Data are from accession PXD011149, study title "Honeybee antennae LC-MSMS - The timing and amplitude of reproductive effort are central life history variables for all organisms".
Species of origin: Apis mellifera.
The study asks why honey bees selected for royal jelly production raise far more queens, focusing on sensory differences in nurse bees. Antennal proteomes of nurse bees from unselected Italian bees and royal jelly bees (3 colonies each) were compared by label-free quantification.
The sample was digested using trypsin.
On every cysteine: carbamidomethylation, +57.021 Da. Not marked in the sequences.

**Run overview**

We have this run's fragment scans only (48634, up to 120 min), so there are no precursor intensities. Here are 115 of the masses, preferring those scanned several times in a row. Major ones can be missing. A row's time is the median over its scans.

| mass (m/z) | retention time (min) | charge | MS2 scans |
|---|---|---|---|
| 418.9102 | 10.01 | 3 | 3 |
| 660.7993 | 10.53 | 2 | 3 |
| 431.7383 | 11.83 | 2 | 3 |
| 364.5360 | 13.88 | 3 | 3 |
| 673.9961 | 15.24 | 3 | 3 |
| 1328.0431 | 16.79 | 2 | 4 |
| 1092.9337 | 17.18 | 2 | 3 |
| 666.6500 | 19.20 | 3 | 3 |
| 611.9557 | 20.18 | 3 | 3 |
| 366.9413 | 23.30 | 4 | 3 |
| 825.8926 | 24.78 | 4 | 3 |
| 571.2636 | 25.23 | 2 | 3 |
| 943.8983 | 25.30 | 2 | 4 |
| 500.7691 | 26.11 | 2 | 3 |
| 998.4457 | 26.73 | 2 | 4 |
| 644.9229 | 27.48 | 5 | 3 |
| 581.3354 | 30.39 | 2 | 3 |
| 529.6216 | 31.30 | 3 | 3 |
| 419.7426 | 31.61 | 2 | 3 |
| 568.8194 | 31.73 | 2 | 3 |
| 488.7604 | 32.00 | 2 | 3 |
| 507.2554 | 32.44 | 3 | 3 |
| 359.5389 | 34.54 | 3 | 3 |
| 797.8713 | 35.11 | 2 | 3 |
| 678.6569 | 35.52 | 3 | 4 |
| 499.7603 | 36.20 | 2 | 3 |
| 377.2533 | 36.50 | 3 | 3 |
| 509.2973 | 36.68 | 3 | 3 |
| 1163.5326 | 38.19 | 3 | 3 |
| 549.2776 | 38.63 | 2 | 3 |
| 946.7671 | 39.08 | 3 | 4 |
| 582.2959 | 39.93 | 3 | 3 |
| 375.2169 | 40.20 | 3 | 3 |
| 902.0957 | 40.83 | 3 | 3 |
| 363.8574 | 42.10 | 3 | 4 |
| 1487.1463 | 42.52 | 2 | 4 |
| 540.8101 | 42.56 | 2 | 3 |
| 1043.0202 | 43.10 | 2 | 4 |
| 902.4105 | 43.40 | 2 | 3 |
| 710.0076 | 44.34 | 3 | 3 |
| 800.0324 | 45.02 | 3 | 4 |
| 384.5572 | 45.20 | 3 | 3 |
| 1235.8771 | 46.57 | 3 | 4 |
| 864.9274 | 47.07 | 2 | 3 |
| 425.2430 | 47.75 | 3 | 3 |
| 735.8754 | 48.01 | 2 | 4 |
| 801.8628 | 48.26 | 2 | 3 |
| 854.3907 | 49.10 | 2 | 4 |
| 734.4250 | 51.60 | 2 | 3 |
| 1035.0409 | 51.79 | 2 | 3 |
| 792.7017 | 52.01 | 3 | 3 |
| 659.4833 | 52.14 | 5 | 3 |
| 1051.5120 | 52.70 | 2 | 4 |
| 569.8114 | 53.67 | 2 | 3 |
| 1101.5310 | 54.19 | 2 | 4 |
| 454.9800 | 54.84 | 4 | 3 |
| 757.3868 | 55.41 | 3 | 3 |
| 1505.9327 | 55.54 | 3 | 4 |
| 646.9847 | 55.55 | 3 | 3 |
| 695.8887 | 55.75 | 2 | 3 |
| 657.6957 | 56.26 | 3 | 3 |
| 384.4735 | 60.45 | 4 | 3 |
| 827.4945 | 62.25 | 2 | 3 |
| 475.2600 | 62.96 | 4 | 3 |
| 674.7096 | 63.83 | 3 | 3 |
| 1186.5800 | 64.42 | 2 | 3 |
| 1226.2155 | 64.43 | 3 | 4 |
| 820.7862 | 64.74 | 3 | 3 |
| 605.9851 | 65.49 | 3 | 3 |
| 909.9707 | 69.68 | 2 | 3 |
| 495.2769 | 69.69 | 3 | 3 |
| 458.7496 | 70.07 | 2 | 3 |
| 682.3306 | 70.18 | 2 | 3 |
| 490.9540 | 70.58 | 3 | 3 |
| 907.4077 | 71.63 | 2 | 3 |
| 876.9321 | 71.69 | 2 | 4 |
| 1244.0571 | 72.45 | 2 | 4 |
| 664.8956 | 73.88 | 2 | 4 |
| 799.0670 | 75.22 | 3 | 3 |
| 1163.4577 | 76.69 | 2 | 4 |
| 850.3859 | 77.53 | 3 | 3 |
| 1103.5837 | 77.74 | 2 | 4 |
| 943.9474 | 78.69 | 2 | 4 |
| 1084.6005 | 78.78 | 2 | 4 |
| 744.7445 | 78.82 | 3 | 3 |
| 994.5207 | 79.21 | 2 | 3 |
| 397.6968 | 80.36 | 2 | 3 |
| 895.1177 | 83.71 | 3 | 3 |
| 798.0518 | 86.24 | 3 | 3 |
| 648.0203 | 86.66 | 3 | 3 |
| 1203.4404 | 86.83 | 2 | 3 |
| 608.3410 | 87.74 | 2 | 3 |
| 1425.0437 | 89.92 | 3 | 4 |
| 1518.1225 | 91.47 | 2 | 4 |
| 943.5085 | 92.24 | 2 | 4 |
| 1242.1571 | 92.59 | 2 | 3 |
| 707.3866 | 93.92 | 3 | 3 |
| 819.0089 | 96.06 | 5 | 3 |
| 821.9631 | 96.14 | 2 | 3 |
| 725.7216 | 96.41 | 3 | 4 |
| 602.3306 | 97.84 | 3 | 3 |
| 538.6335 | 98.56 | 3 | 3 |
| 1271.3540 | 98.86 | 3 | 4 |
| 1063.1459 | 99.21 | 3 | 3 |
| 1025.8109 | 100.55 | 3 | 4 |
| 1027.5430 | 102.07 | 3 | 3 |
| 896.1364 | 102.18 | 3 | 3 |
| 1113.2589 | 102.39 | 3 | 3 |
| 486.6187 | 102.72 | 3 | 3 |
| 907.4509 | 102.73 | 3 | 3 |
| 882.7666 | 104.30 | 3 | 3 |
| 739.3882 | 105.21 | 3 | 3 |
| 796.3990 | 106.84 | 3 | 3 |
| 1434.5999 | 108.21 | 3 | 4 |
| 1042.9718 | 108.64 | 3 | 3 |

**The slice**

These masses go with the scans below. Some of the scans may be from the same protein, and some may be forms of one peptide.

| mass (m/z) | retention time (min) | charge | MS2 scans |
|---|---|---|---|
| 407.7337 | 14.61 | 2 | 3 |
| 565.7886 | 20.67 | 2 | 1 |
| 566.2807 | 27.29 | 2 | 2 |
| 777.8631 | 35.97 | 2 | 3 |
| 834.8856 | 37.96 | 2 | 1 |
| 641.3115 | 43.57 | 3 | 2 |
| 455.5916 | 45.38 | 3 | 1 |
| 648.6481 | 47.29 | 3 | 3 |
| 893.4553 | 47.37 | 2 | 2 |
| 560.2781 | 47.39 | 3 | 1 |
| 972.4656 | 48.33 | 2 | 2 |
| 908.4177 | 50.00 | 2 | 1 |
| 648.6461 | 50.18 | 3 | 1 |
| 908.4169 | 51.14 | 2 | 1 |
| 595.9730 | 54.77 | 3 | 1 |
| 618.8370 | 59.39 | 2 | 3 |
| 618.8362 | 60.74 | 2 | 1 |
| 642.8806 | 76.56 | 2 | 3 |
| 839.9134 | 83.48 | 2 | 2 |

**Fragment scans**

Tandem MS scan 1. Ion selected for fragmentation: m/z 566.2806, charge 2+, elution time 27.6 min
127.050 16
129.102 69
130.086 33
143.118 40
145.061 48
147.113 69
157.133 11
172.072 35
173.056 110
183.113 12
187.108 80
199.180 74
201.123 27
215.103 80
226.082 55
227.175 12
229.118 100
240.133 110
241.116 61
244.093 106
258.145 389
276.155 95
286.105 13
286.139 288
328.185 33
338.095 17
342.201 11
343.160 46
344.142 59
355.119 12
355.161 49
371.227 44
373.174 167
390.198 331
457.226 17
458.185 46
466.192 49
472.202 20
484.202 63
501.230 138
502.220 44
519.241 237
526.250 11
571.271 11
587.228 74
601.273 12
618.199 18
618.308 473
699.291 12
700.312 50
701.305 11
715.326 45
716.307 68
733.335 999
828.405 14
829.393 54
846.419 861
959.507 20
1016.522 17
Potential peptides:
* N[+0.9840]GIIDVENEK (confident)
Protein: OBP21 (551935, A0A8U0WQH9)
Fragment assignments: y6+ (733.335) | y7+ (846.419) | y5+ (618.308) | a3+ (258.145) | y3+ (390.198) | b3+ (286.139) | y4+ (519.241) | y3-NH3+ (373.174) | y4-H2O+ (501.230) | b2+ (173.056) | internal-EN (244.093) | internal-ID (229.118) | y2+ (276.155) | internal-DV (215.103) | internal-DV-CO (187.108) | internal-II-CO (199.180) | y1-H2O+ (129.102) | y1+ (147.113) | y6-NH3+ (716.307) | internal-DVE (344.142) | internal-EN-H2O (226.082) | y7-NH3+ (829.393) | a2+ (145.061) | internal-DVEN (458.185) | internal-VEN (343.160) | y6-H2O+ (715.326) | y1-NH3+ (130.086) | internal-IDV (328.185) | internal-ID-CO (201.123) | internal-VENE (472.202) | y8+ (959.507) | y9+ (1016.522) | internal-IDVE (457.226) | y7-H2O+ (828.405) | internal-II (227.175) | internal-IID (342.201)

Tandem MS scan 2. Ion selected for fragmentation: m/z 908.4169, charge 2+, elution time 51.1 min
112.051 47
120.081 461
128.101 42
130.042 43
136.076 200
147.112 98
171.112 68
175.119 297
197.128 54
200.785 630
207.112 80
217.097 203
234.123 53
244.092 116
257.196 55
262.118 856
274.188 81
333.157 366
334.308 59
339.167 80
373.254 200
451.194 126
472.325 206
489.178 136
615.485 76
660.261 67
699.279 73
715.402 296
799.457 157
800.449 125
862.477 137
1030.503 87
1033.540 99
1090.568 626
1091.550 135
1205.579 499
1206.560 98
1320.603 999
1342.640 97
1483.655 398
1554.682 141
Potential peptides:
* FNAYDDGGNFNEVVVR (confident)
Protein: OBP21 (551935, A0A8U0WQH9)
Fragment assignments: y12+ (1320.603) | b2+ (262.118) | y10+ (1090.568) | y11+ (1205.579) | imm(F) (120.081) | y13+ (1483.655) | b3+ (333.157) | y1+ (175.119) | y6+ (715.402) | y4+ (472.325) | imm(Y) (136.076) | y3+ (373.254) | y7+ (862.477) | internal-NE (244.092) | y9+ (1033.540) | y2+ (274.188) | a2+ (234.123)

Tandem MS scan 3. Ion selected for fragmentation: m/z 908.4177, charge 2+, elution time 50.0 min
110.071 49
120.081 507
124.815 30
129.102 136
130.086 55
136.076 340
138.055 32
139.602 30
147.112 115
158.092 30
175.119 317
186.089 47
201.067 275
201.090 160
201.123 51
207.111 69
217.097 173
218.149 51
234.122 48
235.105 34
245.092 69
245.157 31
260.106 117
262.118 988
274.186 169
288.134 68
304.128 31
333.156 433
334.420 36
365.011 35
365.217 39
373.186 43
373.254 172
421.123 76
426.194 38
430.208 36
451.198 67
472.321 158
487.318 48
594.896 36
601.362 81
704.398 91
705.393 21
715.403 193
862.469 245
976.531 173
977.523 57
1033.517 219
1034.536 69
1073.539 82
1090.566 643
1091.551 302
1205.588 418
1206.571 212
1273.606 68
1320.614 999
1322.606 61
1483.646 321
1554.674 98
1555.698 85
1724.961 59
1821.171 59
Same precursor as scan 2. The peaks in common include that scan's y2+, y3+, y4+, y6+, y7+, y10+, y11+ and y12+.
Potential peptides:
* FNAYDDGGNFNEVVVR (confident)
Protein: OBP21 (551935, A0A8U0WQH9)
Fragment assignments: y12+ (1320.614) | b2+ (262.118) | y10+ (1090.566) | imm(F) (120.081) | b3+ (333.156) | y11+ (1205.588) | imm(Y) (136.076) | y1+ (175.119) | y7+ (862.469) | y6+ (715.403) | y8+ (976.531) | y3+ (373.254) | y2+ (274.186) | y4+ (472.321) | y10-NH3+ (1073.539) | y5+ (601.362) | b2-NH3+ (245.092) | internal-AY-CO (207.111) | a2+ (234.122) | internal-NA (186.089) | internal-AY (235.105) | y1-NH3+ (158.092)

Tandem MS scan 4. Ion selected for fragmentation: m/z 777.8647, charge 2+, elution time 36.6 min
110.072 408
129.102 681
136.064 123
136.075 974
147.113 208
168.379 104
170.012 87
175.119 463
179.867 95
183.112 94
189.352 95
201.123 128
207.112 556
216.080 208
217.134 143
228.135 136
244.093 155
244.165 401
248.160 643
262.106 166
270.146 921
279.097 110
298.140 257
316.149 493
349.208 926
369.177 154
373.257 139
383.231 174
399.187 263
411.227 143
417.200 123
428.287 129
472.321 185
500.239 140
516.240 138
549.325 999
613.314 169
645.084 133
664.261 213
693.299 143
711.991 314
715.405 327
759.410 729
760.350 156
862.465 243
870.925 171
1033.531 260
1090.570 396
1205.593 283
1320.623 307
Relative to scan 2, this peptide measures about 261.10 Da lighter. Recurring here: scan 2's y3+, y4+, y6+, y7+, y9+, y10+, y11+ and y12+.
Potential peptides:
* AYDDGGNFNEVVVR (confident)
Protein: OBP21 (551935, A0A8U0WQH9)
Fragment assignments: imm(Y) (136.075) | a2+ (207.112) | y1+ (175.119) | y10+ (1090.570) | y6+ (715.405) | y12+ (1320.623) | y11+ (1205.593) | y9+ (1033.531) | y7+ (862.465) | y4+ (472.321) | y3+ (373.257)

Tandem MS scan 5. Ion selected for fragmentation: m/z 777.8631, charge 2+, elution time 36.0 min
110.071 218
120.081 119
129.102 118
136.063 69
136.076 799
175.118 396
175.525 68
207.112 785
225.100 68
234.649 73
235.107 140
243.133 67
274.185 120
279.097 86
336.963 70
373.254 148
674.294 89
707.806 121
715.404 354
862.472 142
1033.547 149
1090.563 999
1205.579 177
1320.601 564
The same precursor as scan 4. Recurring here: scan 4's y1+, y3+, y6+, y7+, y9+, y10+, y11+ and y12+.
Potential peptides:
* AYDDGGNFNEVVVR (confident)
Protein: OBP21 (551935, A0A8U0WQH9)
Fragment assignments: y10+ (1090.563) | imm(Y) (136.076) | a2+ (207.112) | y12+ (1320.601) | y1+ (175.118) | y6+ (715.404) | y11+ (1205.579) | y9+ (1033.547) | y3+ (373.254) | y7+ (862.472) | b2+ (235.107) | y2+ (274.185) | imm(F) (120.081) | internal-YD (279.097)

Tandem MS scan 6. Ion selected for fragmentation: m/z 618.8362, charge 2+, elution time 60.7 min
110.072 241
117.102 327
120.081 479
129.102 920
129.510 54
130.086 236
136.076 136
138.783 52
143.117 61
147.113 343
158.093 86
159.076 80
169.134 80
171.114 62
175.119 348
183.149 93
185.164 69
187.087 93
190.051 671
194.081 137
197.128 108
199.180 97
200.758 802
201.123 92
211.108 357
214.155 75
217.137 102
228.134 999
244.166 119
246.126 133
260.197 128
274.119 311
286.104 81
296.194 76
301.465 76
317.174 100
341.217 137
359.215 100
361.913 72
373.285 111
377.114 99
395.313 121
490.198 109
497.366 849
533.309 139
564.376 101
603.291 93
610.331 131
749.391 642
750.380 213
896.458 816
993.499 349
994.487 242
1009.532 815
Potential peptides:
* VQLFSECLIK (confident)
Protein: OBP21 (551935, A0A8U0WQH9)
Fragment assignments: b2+ (228.134) | y1-H2O+ (129.102) | y7+ (896.458) | y8+ (1009.532) | y6+ (749.391) | imm(F) (120.081) | b2-NH3+ (211.108) | y1+ (147.113) | y1-NH3+ (130.086) | y4+ (533.309) | b3+ (341.217) | p-NH3++ (610.331) | y2+ (260.197) | y3+ (373.285) | internal-SECL (490.198) | internal-SEC (377.114)

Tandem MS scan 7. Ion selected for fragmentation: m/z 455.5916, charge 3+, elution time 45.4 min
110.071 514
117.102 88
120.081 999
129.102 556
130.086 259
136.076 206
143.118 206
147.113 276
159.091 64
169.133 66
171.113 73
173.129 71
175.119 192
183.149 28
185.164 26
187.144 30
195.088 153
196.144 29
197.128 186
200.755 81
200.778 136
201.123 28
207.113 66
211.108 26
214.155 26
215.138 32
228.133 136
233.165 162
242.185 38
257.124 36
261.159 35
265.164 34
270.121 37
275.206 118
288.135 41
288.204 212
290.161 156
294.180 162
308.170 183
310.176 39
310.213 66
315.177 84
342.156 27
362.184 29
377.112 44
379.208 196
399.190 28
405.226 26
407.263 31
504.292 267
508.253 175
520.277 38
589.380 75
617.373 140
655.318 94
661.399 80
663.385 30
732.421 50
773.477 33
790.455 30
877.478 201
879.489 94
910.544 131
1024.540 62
Compared with scan 6, the neutral mass is about 128.10 Da heavier. Recurring here: scan 6's b2+ and y1+. Shifted by that mass: that scan's y4+ to 661.399 (y5+ here), y6+ to 877.478 (y7+ here), y7+ to 1024.540 (y8+ here).
Potential peptides:
* VQLFSECLIKK (confident)
Protein: OBP21 (551935, A0A8U0WQH9)
Fragment assignments: imm(F) (120.081) | y1-H2O+ (129.102) | y1+ (147.113) | y1-NH3+ (130.086) | y7+ (877.478) | b2+ (228.133) | y2+ (275.206) | y5+ (661.399) | y8+ (1024.540) | internal-SEC (377.112) | y6+ (790.455) | b2-NH3+ (211.108)

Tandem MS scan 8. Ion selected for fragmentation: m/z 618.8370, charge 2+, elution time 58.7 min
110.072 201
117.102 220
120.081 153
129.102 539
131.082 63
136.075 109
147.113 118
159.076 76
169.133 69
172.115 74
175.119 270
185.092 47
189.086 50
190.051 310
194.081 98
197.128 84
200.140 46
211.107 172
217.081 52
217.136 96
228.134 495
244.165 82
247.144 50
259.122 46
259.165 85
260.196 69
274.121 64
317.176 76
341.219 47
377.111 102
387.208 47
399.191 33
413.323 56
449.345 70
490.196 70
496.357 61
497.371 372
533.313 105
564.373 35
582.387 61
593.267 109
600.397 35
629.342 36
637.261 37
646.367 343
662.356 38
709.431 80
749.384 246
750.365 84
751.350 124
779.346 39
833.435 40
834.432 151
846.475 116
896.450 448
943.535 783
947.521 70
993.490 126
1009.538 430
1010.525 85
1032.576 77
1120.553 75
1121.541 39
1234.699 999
Same precursor as scan 6, but 2 min earlier. Shared peaks include scan 6's b2+, b3+, y1+, y2+, y4+, y6+, y7+ and y8+.
Potential peptides:
* VQLFSECLIK (confident)
Protein: OBP21 (551935, A0A8U0WQH9)
Fragment assignments: y1-H2O+ (129.102) | b2+ (228.134) | y7+ (896.450) | y8+ (1009.538) | y6+ (749.384) | b2-NH3+ (211.107) | imm(F) (120.081) | y1+ (147.113) | y4+ (533.313) | internal-SEC (377.111) | y9-NH3+ (1120.553) | internal-SECL (490.196) | y2+ (260.196) | b3+ (341.219) | internal-CLI (387.208) | a2+ (200.140) | y5+ (662.356)

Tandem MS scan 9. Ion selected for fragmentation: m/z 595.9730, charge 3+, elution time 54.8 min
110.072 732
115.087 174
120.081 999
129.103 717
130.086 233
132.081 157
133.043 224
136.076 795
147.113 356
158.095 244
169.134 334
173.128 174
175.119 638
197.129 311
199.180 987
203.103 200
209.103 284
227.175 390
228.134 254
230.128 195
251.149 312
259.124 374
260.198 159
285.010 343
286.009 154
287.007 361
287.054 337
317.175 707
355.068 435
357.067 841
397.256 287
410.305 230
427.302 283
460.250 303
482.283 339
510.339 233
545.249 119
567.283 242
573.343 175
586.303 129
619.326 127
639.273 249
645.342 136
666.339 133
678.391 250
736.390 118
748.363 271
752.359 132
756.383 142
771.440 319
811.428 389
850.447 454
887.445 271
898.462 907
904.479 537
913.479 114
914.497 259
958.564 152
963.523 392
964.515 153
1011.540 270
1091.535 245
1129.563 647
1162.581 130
Potential peptides:
* LITECSAISDADIHLK (confident)
Protein: OBP21 (551935, A0A8U0WQH9)
Fragment assignments: a2+ (199.180) | y8+ (898.462) | imm(H) (110.072) | y1-H2O+ (129.103) | b2+ (227.175) | y7+ (811.428) | y1+ (147.113) | y3+ (397.256) | y9+ (1011.540) | y6-H2O+ (678.391) | y1-NH3+ (130.086) | y4+ (510.339) | imm(C(cam)) (133.043) | y2+ (260.198)

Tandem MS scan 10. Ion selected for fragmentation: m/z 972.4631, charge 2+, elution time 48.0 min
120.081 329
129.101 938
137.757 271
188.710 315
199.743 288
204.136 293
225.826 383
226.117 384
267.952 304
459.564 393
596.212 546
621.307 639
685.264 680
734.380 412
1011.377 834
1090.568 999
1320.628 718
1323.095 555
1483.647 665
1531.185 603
Potential peptides:
* KFNAYDDGGNFNEVVVR (possible)
Protein: OBP21 (551935, A0A8U0WQH9), if the peptide is right
Fragment assignments: y10+ (1090.568) | y12+ (1320.628) | imm(F) (120.081)

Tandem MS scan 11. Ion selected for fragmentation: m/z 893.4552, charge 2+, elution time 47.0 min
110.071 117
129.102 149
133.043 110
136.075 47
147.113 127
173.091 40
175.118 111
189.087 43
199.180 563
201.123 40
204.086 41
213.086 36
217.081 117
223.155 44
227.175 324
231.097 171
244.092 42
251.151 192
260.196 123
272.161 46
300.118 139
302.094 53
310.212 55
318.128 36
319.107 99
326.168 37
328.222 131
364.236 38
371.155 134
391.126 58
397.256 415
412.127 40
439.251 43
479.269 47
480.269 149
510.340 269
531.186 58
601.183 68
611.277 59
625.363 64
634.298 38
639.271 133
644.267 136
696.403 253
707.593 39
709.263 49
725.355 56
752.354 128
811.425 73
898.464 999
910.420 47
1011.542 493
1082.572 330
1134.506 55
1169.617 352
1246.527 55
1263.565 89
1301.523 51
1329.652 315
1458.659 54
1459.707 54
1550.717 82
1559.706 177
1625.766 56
Same neutral mass as scan 9, in a different charge state, but 8 min earlier. The peaks in common include that scan's b2+, y1+, y2+, y3+, y4+, y7+, y8+ and y9+.
Potential peptides:
* LITECSAISDADIHLK (confident)
Protein: OBP21 (551935, A0A8U0WQH9)
Fragment assignments: y8+ (898.464) | a2+ (199.180) | y9+ (1011.542) | y3+ (397.256) | y11+ (1169.617) | y10+ (1082.572) | b2+ (227.175) | y12+ (1329.652) | y4+ (510.340) | y6+ (696.403) | internal-IH (251.151) | y14+ (1559.706) | internal-TE (231.097) | y1-H2O+ (129.102) | b3+ (328.222) | y1+ (147.113) | y2+ (260.196) | imm(H) (110.071) | imm(C(cam)) (133.043) | internal-CSA (319.107) | y7+ (811.425) | y5+ (625.363) | internal-TEC (391.126) | b3-H2O+ (310.212) | internal-SAI (272.161) | internal-IH-CO (223.155) | b4-H2O+ (439.251) | internal-IS (201.123) | internal-IHL (364.236) | internal-TE-H2O (213.086)

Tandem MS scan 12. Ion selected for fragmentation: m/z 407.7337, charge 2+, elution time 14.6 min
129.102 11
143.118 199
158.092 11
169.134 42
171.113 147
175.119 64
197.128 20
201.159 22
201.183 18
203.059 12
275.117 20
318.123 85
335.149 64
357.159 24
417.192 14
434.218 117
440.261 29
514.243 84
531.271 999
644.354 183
Potential peptides:
* AVIPVCR (confident)
Protein: OBP21 (551935, A0A8U0WQH9)
Fragment assignments: y4+ (531.271) | a2+ (143.118) | y5+ (644.354) | b2+ (171.113) | y3+ (434.218) | y2-NH3+ (318.123) | y4-NH3+ (514.243) | y2+ (335.149) | y1+ (175.119) | internal-PV-CO (169.134) | internal-PVC (357.159) | internal-PV (197.128) | y3-NH3+ (417.192) | y1-NH3+ (158.092)

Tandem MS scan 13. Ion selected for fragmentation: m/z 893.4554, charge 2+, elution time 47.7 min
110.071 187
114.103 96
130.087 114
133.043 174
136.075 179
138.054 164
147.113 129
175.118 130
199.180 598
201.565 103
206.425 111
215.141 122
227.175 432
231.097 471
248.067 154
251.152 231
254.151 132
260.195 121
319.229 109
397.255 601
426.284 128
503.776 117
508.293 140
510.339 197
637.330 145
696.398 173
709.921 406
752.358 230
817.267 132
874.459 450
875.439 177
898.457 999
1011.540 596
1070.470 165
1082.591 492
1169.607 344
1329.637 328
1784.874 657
Same precursor as scan 11. Recurring here: that scan's y3+, y4+, y6+, y8+, y9+, y10+, y11+ and y12+.
Potential peptides:
* LITECSAISDADIHLK (confident)
Protein: OBP21 (551935, A0A8U0WQH9)
Fragment assignments: y8+ (898.457) | y3+ (397.255) | a2+ (199.180) | y9+ (1011.540) | y10+ (1082.591) | internal-TE (231.097) | b2+ (227.175) | y11+ (1169.607) | y12+ (1329.637) | y4+ (510.339) | imm(H) (110.071) | imm(C(cam)) (133.043) | y6+ (696.398) | internal-CS (248.067) | y1+ (147.113) | y2+ (260.195) | y1-NH3+ (130.087)

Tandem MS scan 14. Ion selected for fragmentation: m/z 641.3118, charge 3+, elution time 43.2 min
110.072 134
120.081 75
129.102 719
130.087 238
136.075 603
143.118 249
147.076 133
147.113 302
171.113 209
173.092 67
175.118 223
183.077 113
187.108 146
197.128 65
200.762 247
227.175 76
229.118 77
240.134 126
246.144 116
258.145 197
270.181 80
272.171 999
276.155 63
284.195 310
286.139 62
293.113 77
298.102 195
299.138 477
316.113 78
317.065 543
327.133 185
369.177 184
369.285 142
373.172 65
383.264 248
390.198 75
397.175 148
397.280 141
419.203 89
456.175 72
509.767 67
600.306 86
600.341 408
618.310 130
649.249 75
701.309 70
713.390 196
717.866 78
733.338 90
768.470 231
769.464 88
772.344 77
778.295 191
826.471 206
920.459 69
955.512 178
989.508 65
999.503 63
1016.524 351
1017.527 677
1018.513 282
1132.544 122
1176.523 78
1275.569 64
Compared with scan 1, this peptide measures about 790.37 Da heavier. Shared peaks include scan 1's y1+, y2+, y3+, y5+, y6+ and y9+.
Potential peptides:
* KEDDFRN[+0.9840]GIIDVENEK (probable)
Protein: OBP21 (551935, A0A8U0WQH9)
Fragment assignments: y1-H2O+ (129.102) | y9+ (1016.524) | y1+ (147.113) | y1-NH3+ (130.087) | b2+ (258.145) | y5+ (618.310) | b2-H2O+ (240.134) | y6+ (733.338) | y5-H2O+ (600.306) | y12++ (717.866) | imm(F) (120.081) | y3+ (390.198) | b3+ (373.172) | y2+ (276.155) | y9-NH3+ (999.503)

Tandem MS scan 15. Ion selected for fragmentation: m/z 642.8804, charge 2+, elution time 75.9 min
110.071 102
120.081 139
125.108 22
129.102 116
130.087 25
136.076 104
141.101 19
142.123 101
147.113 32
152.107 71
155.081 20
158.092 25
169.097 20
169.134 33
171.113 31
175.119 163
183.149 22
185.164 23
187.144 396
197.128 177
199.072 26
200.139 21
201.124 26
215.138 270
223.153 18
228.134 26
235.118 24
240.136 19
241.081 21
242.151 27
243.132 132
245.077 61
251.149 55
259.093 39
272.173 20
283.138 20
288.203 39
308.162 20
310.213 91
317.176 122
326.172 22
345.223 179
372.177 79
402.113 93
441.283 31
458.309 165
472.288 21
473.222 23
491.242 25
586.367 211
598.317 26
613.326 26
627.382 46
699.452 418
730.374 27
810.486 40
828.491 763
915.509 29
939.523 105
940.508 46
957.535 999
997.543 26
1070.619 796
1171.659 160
Potential peptides:
* LTLEELQIGLR (confident)
Protein: OBP21 (551935, A0A8U0WQH9)
Fragment assignments: y8+ (957.535) | y9+ (1070.619) | y7+ (828.491) | y6+ (699.452) | a2+ (187.144) | b2+ (215.138) | y5+ (586.367) | y3+ (345.223) | b2-H2O+ (197.128) | y4+ (458.309) | y1+ (175.119) | y10+ (1171.659) | internal-LE (243.132) | y8-H2O+ (939.523) | b3-H2O+ (310.213) | internal-LEE (372.177) | y8-NH3+ (940.508) | y7-H2O+ (810.486) | y2+ (288.203) | internal-EE (259.093) | internal-IG (171.113) | y4-NH3+ (441.283) | internal-LQ (242.151) | b9+ (997.543) | y1-NH3+ (158.092) | internal-TLEE (473.222) | internal-EE-H2O (241.081)

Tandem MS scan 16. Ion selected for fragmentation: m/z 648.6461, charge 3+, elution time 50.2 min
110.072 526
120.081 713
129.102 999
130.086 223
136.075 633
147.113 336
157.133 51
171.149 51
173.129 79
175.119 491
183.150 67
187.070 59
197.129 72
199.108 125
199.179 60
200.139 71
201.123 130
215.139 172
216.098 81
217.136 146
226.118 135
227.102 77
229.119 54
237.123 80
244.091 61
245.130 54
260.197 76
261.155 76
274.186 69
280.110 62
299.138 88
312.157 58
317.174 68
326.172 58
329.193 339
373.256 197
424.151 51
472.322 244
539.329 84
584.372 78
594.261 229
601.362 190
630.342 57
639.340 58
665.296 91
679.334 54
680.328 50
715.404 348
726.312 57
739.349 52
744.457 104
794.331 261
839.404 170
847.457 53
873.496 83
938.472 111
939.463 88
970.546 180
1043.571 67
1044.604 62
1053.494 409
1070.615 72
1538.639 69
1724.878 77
Relative to scan 3, the neutral mass is about 128.10 Da heavier. Recurring here: that scan's y1+, y2+, y3+, y4+, y5+ and y6+.
Potential peptides:
* KFNAYDDGGNFNEVVVR (probable)
Protein: OBP21 (551935, A0A8U0WQH9)
Fragment assignments: imm(F) (120.081) | imm(Y) (136.075) | y1+ (175.119) | y6+ (715.404) | y4+ (472.322) | y3+ (373.256) | y5+ (601.362) | y2+ (274.186) | b6+ (739.349)

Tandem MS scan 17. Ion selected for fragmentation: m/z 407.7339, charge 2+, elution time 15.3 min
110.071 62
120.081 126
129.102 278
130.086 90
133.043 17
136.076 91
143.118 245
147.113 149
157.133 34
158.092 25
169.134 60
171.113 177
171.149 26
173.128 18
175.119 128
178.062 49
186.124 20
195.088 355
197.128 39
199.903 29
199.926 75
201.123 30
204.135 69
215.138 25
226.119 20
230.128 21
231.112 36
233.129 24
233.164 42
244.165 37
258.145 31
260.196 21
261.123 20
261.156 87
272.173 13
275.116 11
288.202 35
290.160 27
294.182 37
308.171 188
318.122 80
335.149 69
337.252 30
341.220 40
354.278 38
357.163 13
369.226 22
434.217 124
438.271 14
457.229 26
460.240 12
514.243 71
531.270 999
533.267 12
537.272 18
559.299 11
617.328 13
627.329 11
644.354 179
Same precursor as scan 12. The peaks in common include scan 12's b2+, y1+, y2+, y3+, y4+ and y5+.
Potential peptides:
* AVIPVCR (confident)
Protein: OBP21 (551935, A0A8U0WQH9)
Fragment assignments: y4+ (531.270) | a2+ (143.118) | y5+ (644.354) | b2+ (171.113) | y1+ (175.119) | y3+ (434.217) | y2-NH3+ (318.122) | y4-NH3+ (514.243) | y2+ (335.149) | internal-PV-CO (169.134) | internal-PV (197.128) | y1-NH3+ (158.092) | imm(C(cam)) (133.043) | y5-NH3+ (627.329)

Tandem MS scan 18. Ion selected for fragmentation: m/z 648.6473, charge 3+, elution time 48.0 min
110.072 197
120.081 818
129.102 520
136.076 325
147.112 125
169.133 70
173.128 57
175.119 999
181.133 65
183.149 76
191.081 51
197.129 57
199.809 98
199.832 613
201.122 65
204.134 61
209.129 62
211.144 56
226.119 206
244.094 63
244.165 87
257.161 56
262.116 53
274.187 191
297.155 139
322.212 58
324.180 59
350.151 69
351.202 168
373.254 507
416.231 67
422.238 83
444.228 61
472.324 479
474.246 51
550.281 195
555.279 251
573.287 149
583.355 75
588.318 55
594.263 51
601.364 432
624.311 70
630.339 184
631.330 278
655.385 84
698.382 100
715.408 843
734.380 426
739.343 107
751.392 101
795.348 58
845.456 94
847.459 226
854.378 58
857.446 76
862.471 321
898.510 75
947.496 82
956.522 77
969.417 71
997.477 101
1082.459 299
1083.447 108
Same precursor as scan 16, but 2 min earlier. Recurring here: scan 16's b6+, y1+, y2+, y3+, y4+, y5+ and y6+.
Potential peptides:
* KFNAYDDGGNFNEVVVR (confident)
Protein: OBP21 (551935, A0A8U0WQH9)
Fragment assignments: y1+ (175.119) | y6+ (715.408) | imm(F) (120.081) | y3+ (373.254) | y4+ (472.324) | y5+ (601.364) | imm(Y) (136.076) | y7+ (862.471) | b10+ (1082.459) | y2+ (274.187) | b6+ (739.343) | y6-NH3+ (698.382) | y7-NH3+ (845.456) | y5-H2O+ (583.355) | b5+ (624.311) | internal-NE (244.094) | b4-NH3+ (444.228) | b7+ (854.378) | y2-NH3+ (257.161) | internal-FN (262.116)

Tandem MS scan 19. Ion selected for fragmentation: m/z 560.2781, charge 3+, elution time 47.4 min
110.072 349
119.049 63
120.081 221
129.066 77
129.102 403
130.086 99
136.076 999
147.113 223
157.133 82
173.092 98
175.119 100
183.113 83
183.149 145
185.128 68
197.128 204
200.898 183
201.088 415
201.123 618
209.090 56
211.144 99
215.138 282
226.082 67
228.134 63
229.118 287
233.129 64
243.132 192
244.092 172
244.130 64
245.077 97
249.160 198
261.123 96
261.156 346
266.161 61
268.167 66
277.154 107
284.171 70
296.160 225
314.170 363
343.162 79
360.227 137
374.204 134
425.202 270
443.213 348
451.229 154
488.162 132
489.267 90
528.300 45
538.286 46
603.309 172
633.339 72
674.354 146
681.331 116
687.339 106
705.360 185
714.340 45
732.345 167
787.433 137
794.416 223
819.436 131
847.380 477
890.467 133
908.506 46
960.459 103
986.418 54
Potential peptides:
* EIAEIYLDENEVNK (confident)
Protein: OBP21 (551935, A0A8U0WQH9)
Fragment assignments: imm(Y) (136.076) | internal-LD-CO (201.123) | y7+ (847.380) | internal-AE (201.088) | y1-H2O+ (129.102) | b3+ (314.170) | b4+ (443.213) | y2+ (261.156) | internal-LD (229.118) | a2+ (215.138) | b4-H2O+ (425.202) | b3-H2O+ (296.160) | y1+ (147.113) | internal-IY-CO (249.160) | b2+ (243.132) | internal-EN (244.092) | y5+ (603.309) | y6+ (732.345) | y3+ (360.227) | internal-DENE (488.162) | internal-IY (277.154) | y8+ (960.459) | y1-NH3+ (130.086) | internal-AE-CO (173.092) | internal-DE (245.077) | y4+ (489.267) | internal-IA-CO (157.133) | internal-NEV (343.162) | internal-IA (185.128) | internal-EN-H2O (226.082) | y2-NH3+ (244.130) | b5-H2O+ (538.286) | y6-H2O+ (714.340)

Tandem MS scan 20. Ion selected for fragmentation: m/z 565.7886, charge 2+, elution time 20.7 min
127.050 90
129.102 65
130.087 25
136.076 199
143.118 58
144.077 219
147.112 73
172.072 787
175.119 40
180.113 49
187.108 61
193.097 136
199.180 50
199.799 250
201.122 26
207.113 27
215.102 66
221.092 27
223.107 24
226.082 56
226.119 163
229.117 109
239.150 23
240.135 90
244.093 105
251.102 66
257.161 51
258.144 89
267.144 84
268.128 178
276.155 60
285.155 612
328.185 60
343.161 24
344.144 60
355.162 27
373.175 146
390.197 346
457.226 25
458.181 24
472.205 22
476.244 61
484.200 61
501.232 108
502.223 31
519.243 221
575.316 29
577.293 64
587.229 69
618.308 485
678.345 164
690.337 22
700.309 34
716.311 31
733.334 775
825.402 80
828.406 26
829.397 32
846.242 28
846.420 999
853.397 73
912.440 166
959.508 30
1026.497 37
Compared with scan 1, this peptide measures about 0.98 Da lighter. Shared peaks include scan 1's y1+, y2+, y3+, y4+, y5+, y6+, y7+ and y8+. Moved by the same mass: scan 1's b2+ to 172.072, b3+ to 285.155.
Potential peptides:
* NGIIDVENEK (confident)
Protein: OBP21 (551935, A0A8U0WQH9)
Fragment assignments: y7+ (846.420) | b2+ (172.072) | y6+ (733.334) | b3+ (285.155) | y5+ (618.308) | y3+ (390.197) | y4+ (519.243) | a2+ (144.077) | b3-NH3+ (268.128) | y3-NH3+ (373.175) | internal-ID (229.117) | y4-H2O+ (501.232) | internal-EN (244.093) | y2-H2O+ (258.144) | b3-H2O+ (267.144) | y1+ (147.112) | internal-DV (215.102) | y1-H2O+ (129.102) | internal-DV-CO (187.108) | y2+ (276.155) | internal-IDV (328.185) | internal-DVE (344.144) | internal-EN-H2O (226.082) | a3+ (257.161) | y7-NH3+ (829.397) | y6-NH3+ (716.311) | y8+ (959.508) | internal-ID-CO (201.122) | y7-H2O+ (828.406) | internal-IDVE (457.226) | y1-NH3+ (130.087) | internal-VEN (343.161) | internal-VENE (472.205)
Further peaks fit a co-eluting peptide: GYSFTTTAER [z=2] - y1+ (175.119) | b2+ (221.092) | y4+ (476.244) | y5+ (577.293) | y6+ (678.345) | y8+ (912.440)

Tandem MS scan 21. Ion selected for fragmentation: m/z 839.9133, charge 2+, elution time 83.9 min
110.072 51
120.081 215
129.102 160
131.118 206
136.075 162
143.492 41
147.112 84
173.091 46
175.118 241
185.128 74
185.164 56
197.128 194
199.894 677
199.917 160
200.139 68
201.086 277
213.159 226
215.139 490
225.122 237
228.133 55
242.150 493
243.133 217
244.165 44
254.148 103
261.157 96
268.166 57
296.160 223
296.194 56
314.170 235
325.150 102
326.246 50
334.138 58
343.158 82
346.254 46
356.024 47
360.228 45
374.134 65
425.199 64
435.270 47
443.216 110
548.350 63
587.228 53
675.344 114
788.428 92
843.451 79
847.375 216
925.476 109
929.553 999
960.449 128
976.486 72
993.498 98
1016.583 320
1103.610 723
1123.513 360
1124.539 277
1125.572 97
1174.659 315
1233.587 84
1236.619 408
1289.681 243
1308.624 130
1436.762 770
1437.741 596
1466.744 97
The same neutral mass as scan 19, in a different charge state, but 37 min later. Shared peaks include that scan's b2+, b3+, b4+, y1+, y2+, y3+, y7+ and y8+.
Potential peptides:
* EIAEIYLDENEVNK (confident)
Protein: OBP21 (551935, A0A8U0WQH9)
Fragment assignments: a2+ (215.139) | y10+ (1236.619) | y9+ (1123.513) | b2-H2O+ (225.122) | b3+ (314.170) | b3-H2O+ (296.160) | b2+ (243.133) | y7+ (847.375) | imm(Y) (136.075) | y1-H2O+ (129.102) | y8+ (960.449) | b4+ (443.216) | internal-NEV-H2O (325.150) | y2+ (261.157) | y1+ (147.112) | internal-NEV (343.158) | b4-H2O+ (425.199) | y3+ (360.228)
Further peaks fit a co-eluting peptide: LQFDASSPNGILLFR [z=2] - y1+ (175.118) | b2+ (242.150) | y3+ (435.270) | y8+ (929.553) | y9+ (1016.583) | y11+ (1174.659) | y12+ (1289.681)

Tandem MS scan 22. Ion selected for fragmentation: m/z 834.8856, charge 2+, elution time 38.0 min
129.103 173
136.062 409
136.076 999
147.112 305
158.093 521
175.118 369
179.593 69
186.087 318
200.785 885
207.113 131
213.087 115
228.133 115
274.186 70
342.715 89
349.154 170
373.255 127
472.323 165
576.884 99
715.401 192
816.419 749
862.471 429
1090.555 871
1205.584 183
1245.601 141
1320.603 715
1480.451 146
Relative to scan 4, this peptide measures about 114.04 Da heavier. Shared peaks include that scan's y1+, y3+, y4+, y6+, y7+, y10+, y11+ and y12+.
Potential peptides:
* NAYDDGGNFNEVVVR (confident)
Protein: OBP21 (551935, A0A8U0WQH9)
Fragment assignments: imm(Y) (136.076) | y10+ (1090.555) | y12+ (1320.603) | a2+ (158.093) | y7+ (862.471) | y1+ (175.118) | b2+ (186.087) | y6+ (715.401) | y11+ (1205.584) | b3+ (349.154) | y4+ (472.323) | y3+ (373.255) | y2+ (274.186)

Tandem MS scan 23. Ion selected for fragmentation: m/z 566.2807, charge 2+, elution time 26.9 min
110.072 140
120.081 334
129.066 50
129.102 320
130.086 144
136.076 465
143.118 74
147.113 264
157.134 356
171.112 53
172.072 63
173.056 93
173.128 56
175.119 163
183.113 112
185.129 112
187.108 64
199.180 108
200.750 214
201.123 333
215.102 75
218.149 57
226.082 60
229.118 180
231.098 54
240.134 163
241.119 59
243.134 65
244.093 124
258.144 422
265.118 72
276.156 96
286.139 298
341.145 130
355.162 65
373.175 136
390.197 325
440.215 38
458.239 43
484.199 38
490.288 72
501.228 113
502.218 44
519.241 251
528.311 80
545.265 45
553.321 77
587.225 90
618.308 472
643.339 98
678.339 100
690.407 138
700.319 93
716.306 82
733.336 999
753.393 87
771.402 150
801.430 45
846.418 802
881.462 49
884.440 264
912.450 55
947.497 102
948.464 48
The same precursor as scan 1. Shared peaks include that scan's b3+, y1+, y2+, y3+, y4+, y5+, y6+ and y7+.
Potential peptides:
* N[+0.9840]GIIDVENEK (confident)
Protein: OBP21 (551935, A0A8U0WQH9)
Fragment assignments: y6+ (733.336) | y7+ (846.418) | y5+ (618.308) | a3+ (258.144) | internal-ID-CO (201.123) | y3+ (390.197) | y1-H2O+ (129.102) | b3+ (286.139) | y1+ (147.113) | y4+ (519.241) | internal-ID (229.118) | y1-NH3+ (130.086) | y3-NH3+ (373.175) | internal-EN (244.093) | y4-H2O+ (501.228) | y2+ (276.156) | b2+ (173.056) | y6-NH3+ (716.306) | internal-DV (215.102) | internal-GI-CO (143.118) | internal-DV-CO (187.108) | internal-EN-H2O (226.082) | internal-GI (171.112) | y4-NH3+ (502.218)

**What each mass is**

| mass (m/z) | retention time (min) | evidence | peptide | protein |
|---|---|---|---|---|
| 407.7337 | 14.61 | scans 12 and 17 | AVIPVCR | OBP21 (A0A8U0WQH9) |
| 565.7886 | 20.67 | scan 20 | NGIIDVENEK | OBP21 (A0A8U0WQH9) |
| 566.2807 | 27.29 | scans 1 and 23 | N[+0.9840]GIIDVENEK | OBP21 (A0A8U0WQH9) |
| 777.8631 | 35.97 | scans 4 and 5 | AYDDGGNFNEVVVR | OBP21 (A0A8U0WQH9) |
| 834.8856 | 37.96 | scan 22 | NAYDDGGNFNEVVVR | OBP21 (A0A8U0WQH9) |
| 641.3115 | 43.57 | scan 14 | KEDDFRN[+0.9840]GIIDVENEK | OBP21 (A0A8U0WQH9) |
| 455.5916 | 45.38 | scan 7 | VQLFSECLIKK | OBP21 (A0A8U0WQH9) |
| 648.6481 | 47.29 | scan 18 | KFNAYDDGGNFNEVVVR | OBP21 (A0A8U0WQH9) |
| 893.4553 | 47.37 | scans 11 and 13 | LITECSAISDADIHLK | OBP21 (A0A8U0WQH9) |
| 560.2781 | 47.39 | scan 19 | EIAEIYLDENEVNK | OBP21 (A0A8U0WQH9) |
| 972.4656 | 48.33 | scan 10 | KFNAYDDGGNFNEVVVR (uncertain) | OBP21 (A0A8U0WQH9), if the peptide is right |
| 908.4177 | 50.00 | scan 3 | FNAYDDGGNFNEVVVR | OBP21 (A0A8U0WQH9) |
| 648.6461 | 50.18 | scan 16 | KFNAYDDGGNFNEVVVR | OBP21 (A0A8U0WQH9) |
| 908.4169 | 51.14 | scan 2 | FNAYDDGGNFNEVVVR | OBP21 (A0A8U0WQH9) |
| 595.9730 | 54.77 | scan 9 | LITECSAISDADIHLK | OBP21 (A0A8U0WQH9) |
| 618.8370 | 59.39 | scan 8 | VQLFSECLIK | OBP21 (A0A8U0WQH9) |
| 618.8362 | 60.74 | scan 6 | VQLFSECLIK | OBP21 (A0A8U0WQH9) |
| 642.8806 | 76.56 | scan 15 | LTLEELQIGLR | OBP21 (A0A8U0WQH9) |
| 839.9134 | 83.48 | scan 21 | EIAEIYLDENEVNK | OBP21 (A0A8U0WQH9) |

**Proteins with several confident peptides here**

- Scans 1, 2, 3, 4, 5, 6, 7, 8, 9, 11, 12, 13, 14, 15, 16, 17, 18, 19, 20, 21, 22 and 23: 12 peptides of OBP21 (551935, A0A8U0WQH9). These scans cover residues 17-34 and 43-115 of its 135 residues. Scan 10 may belong here too.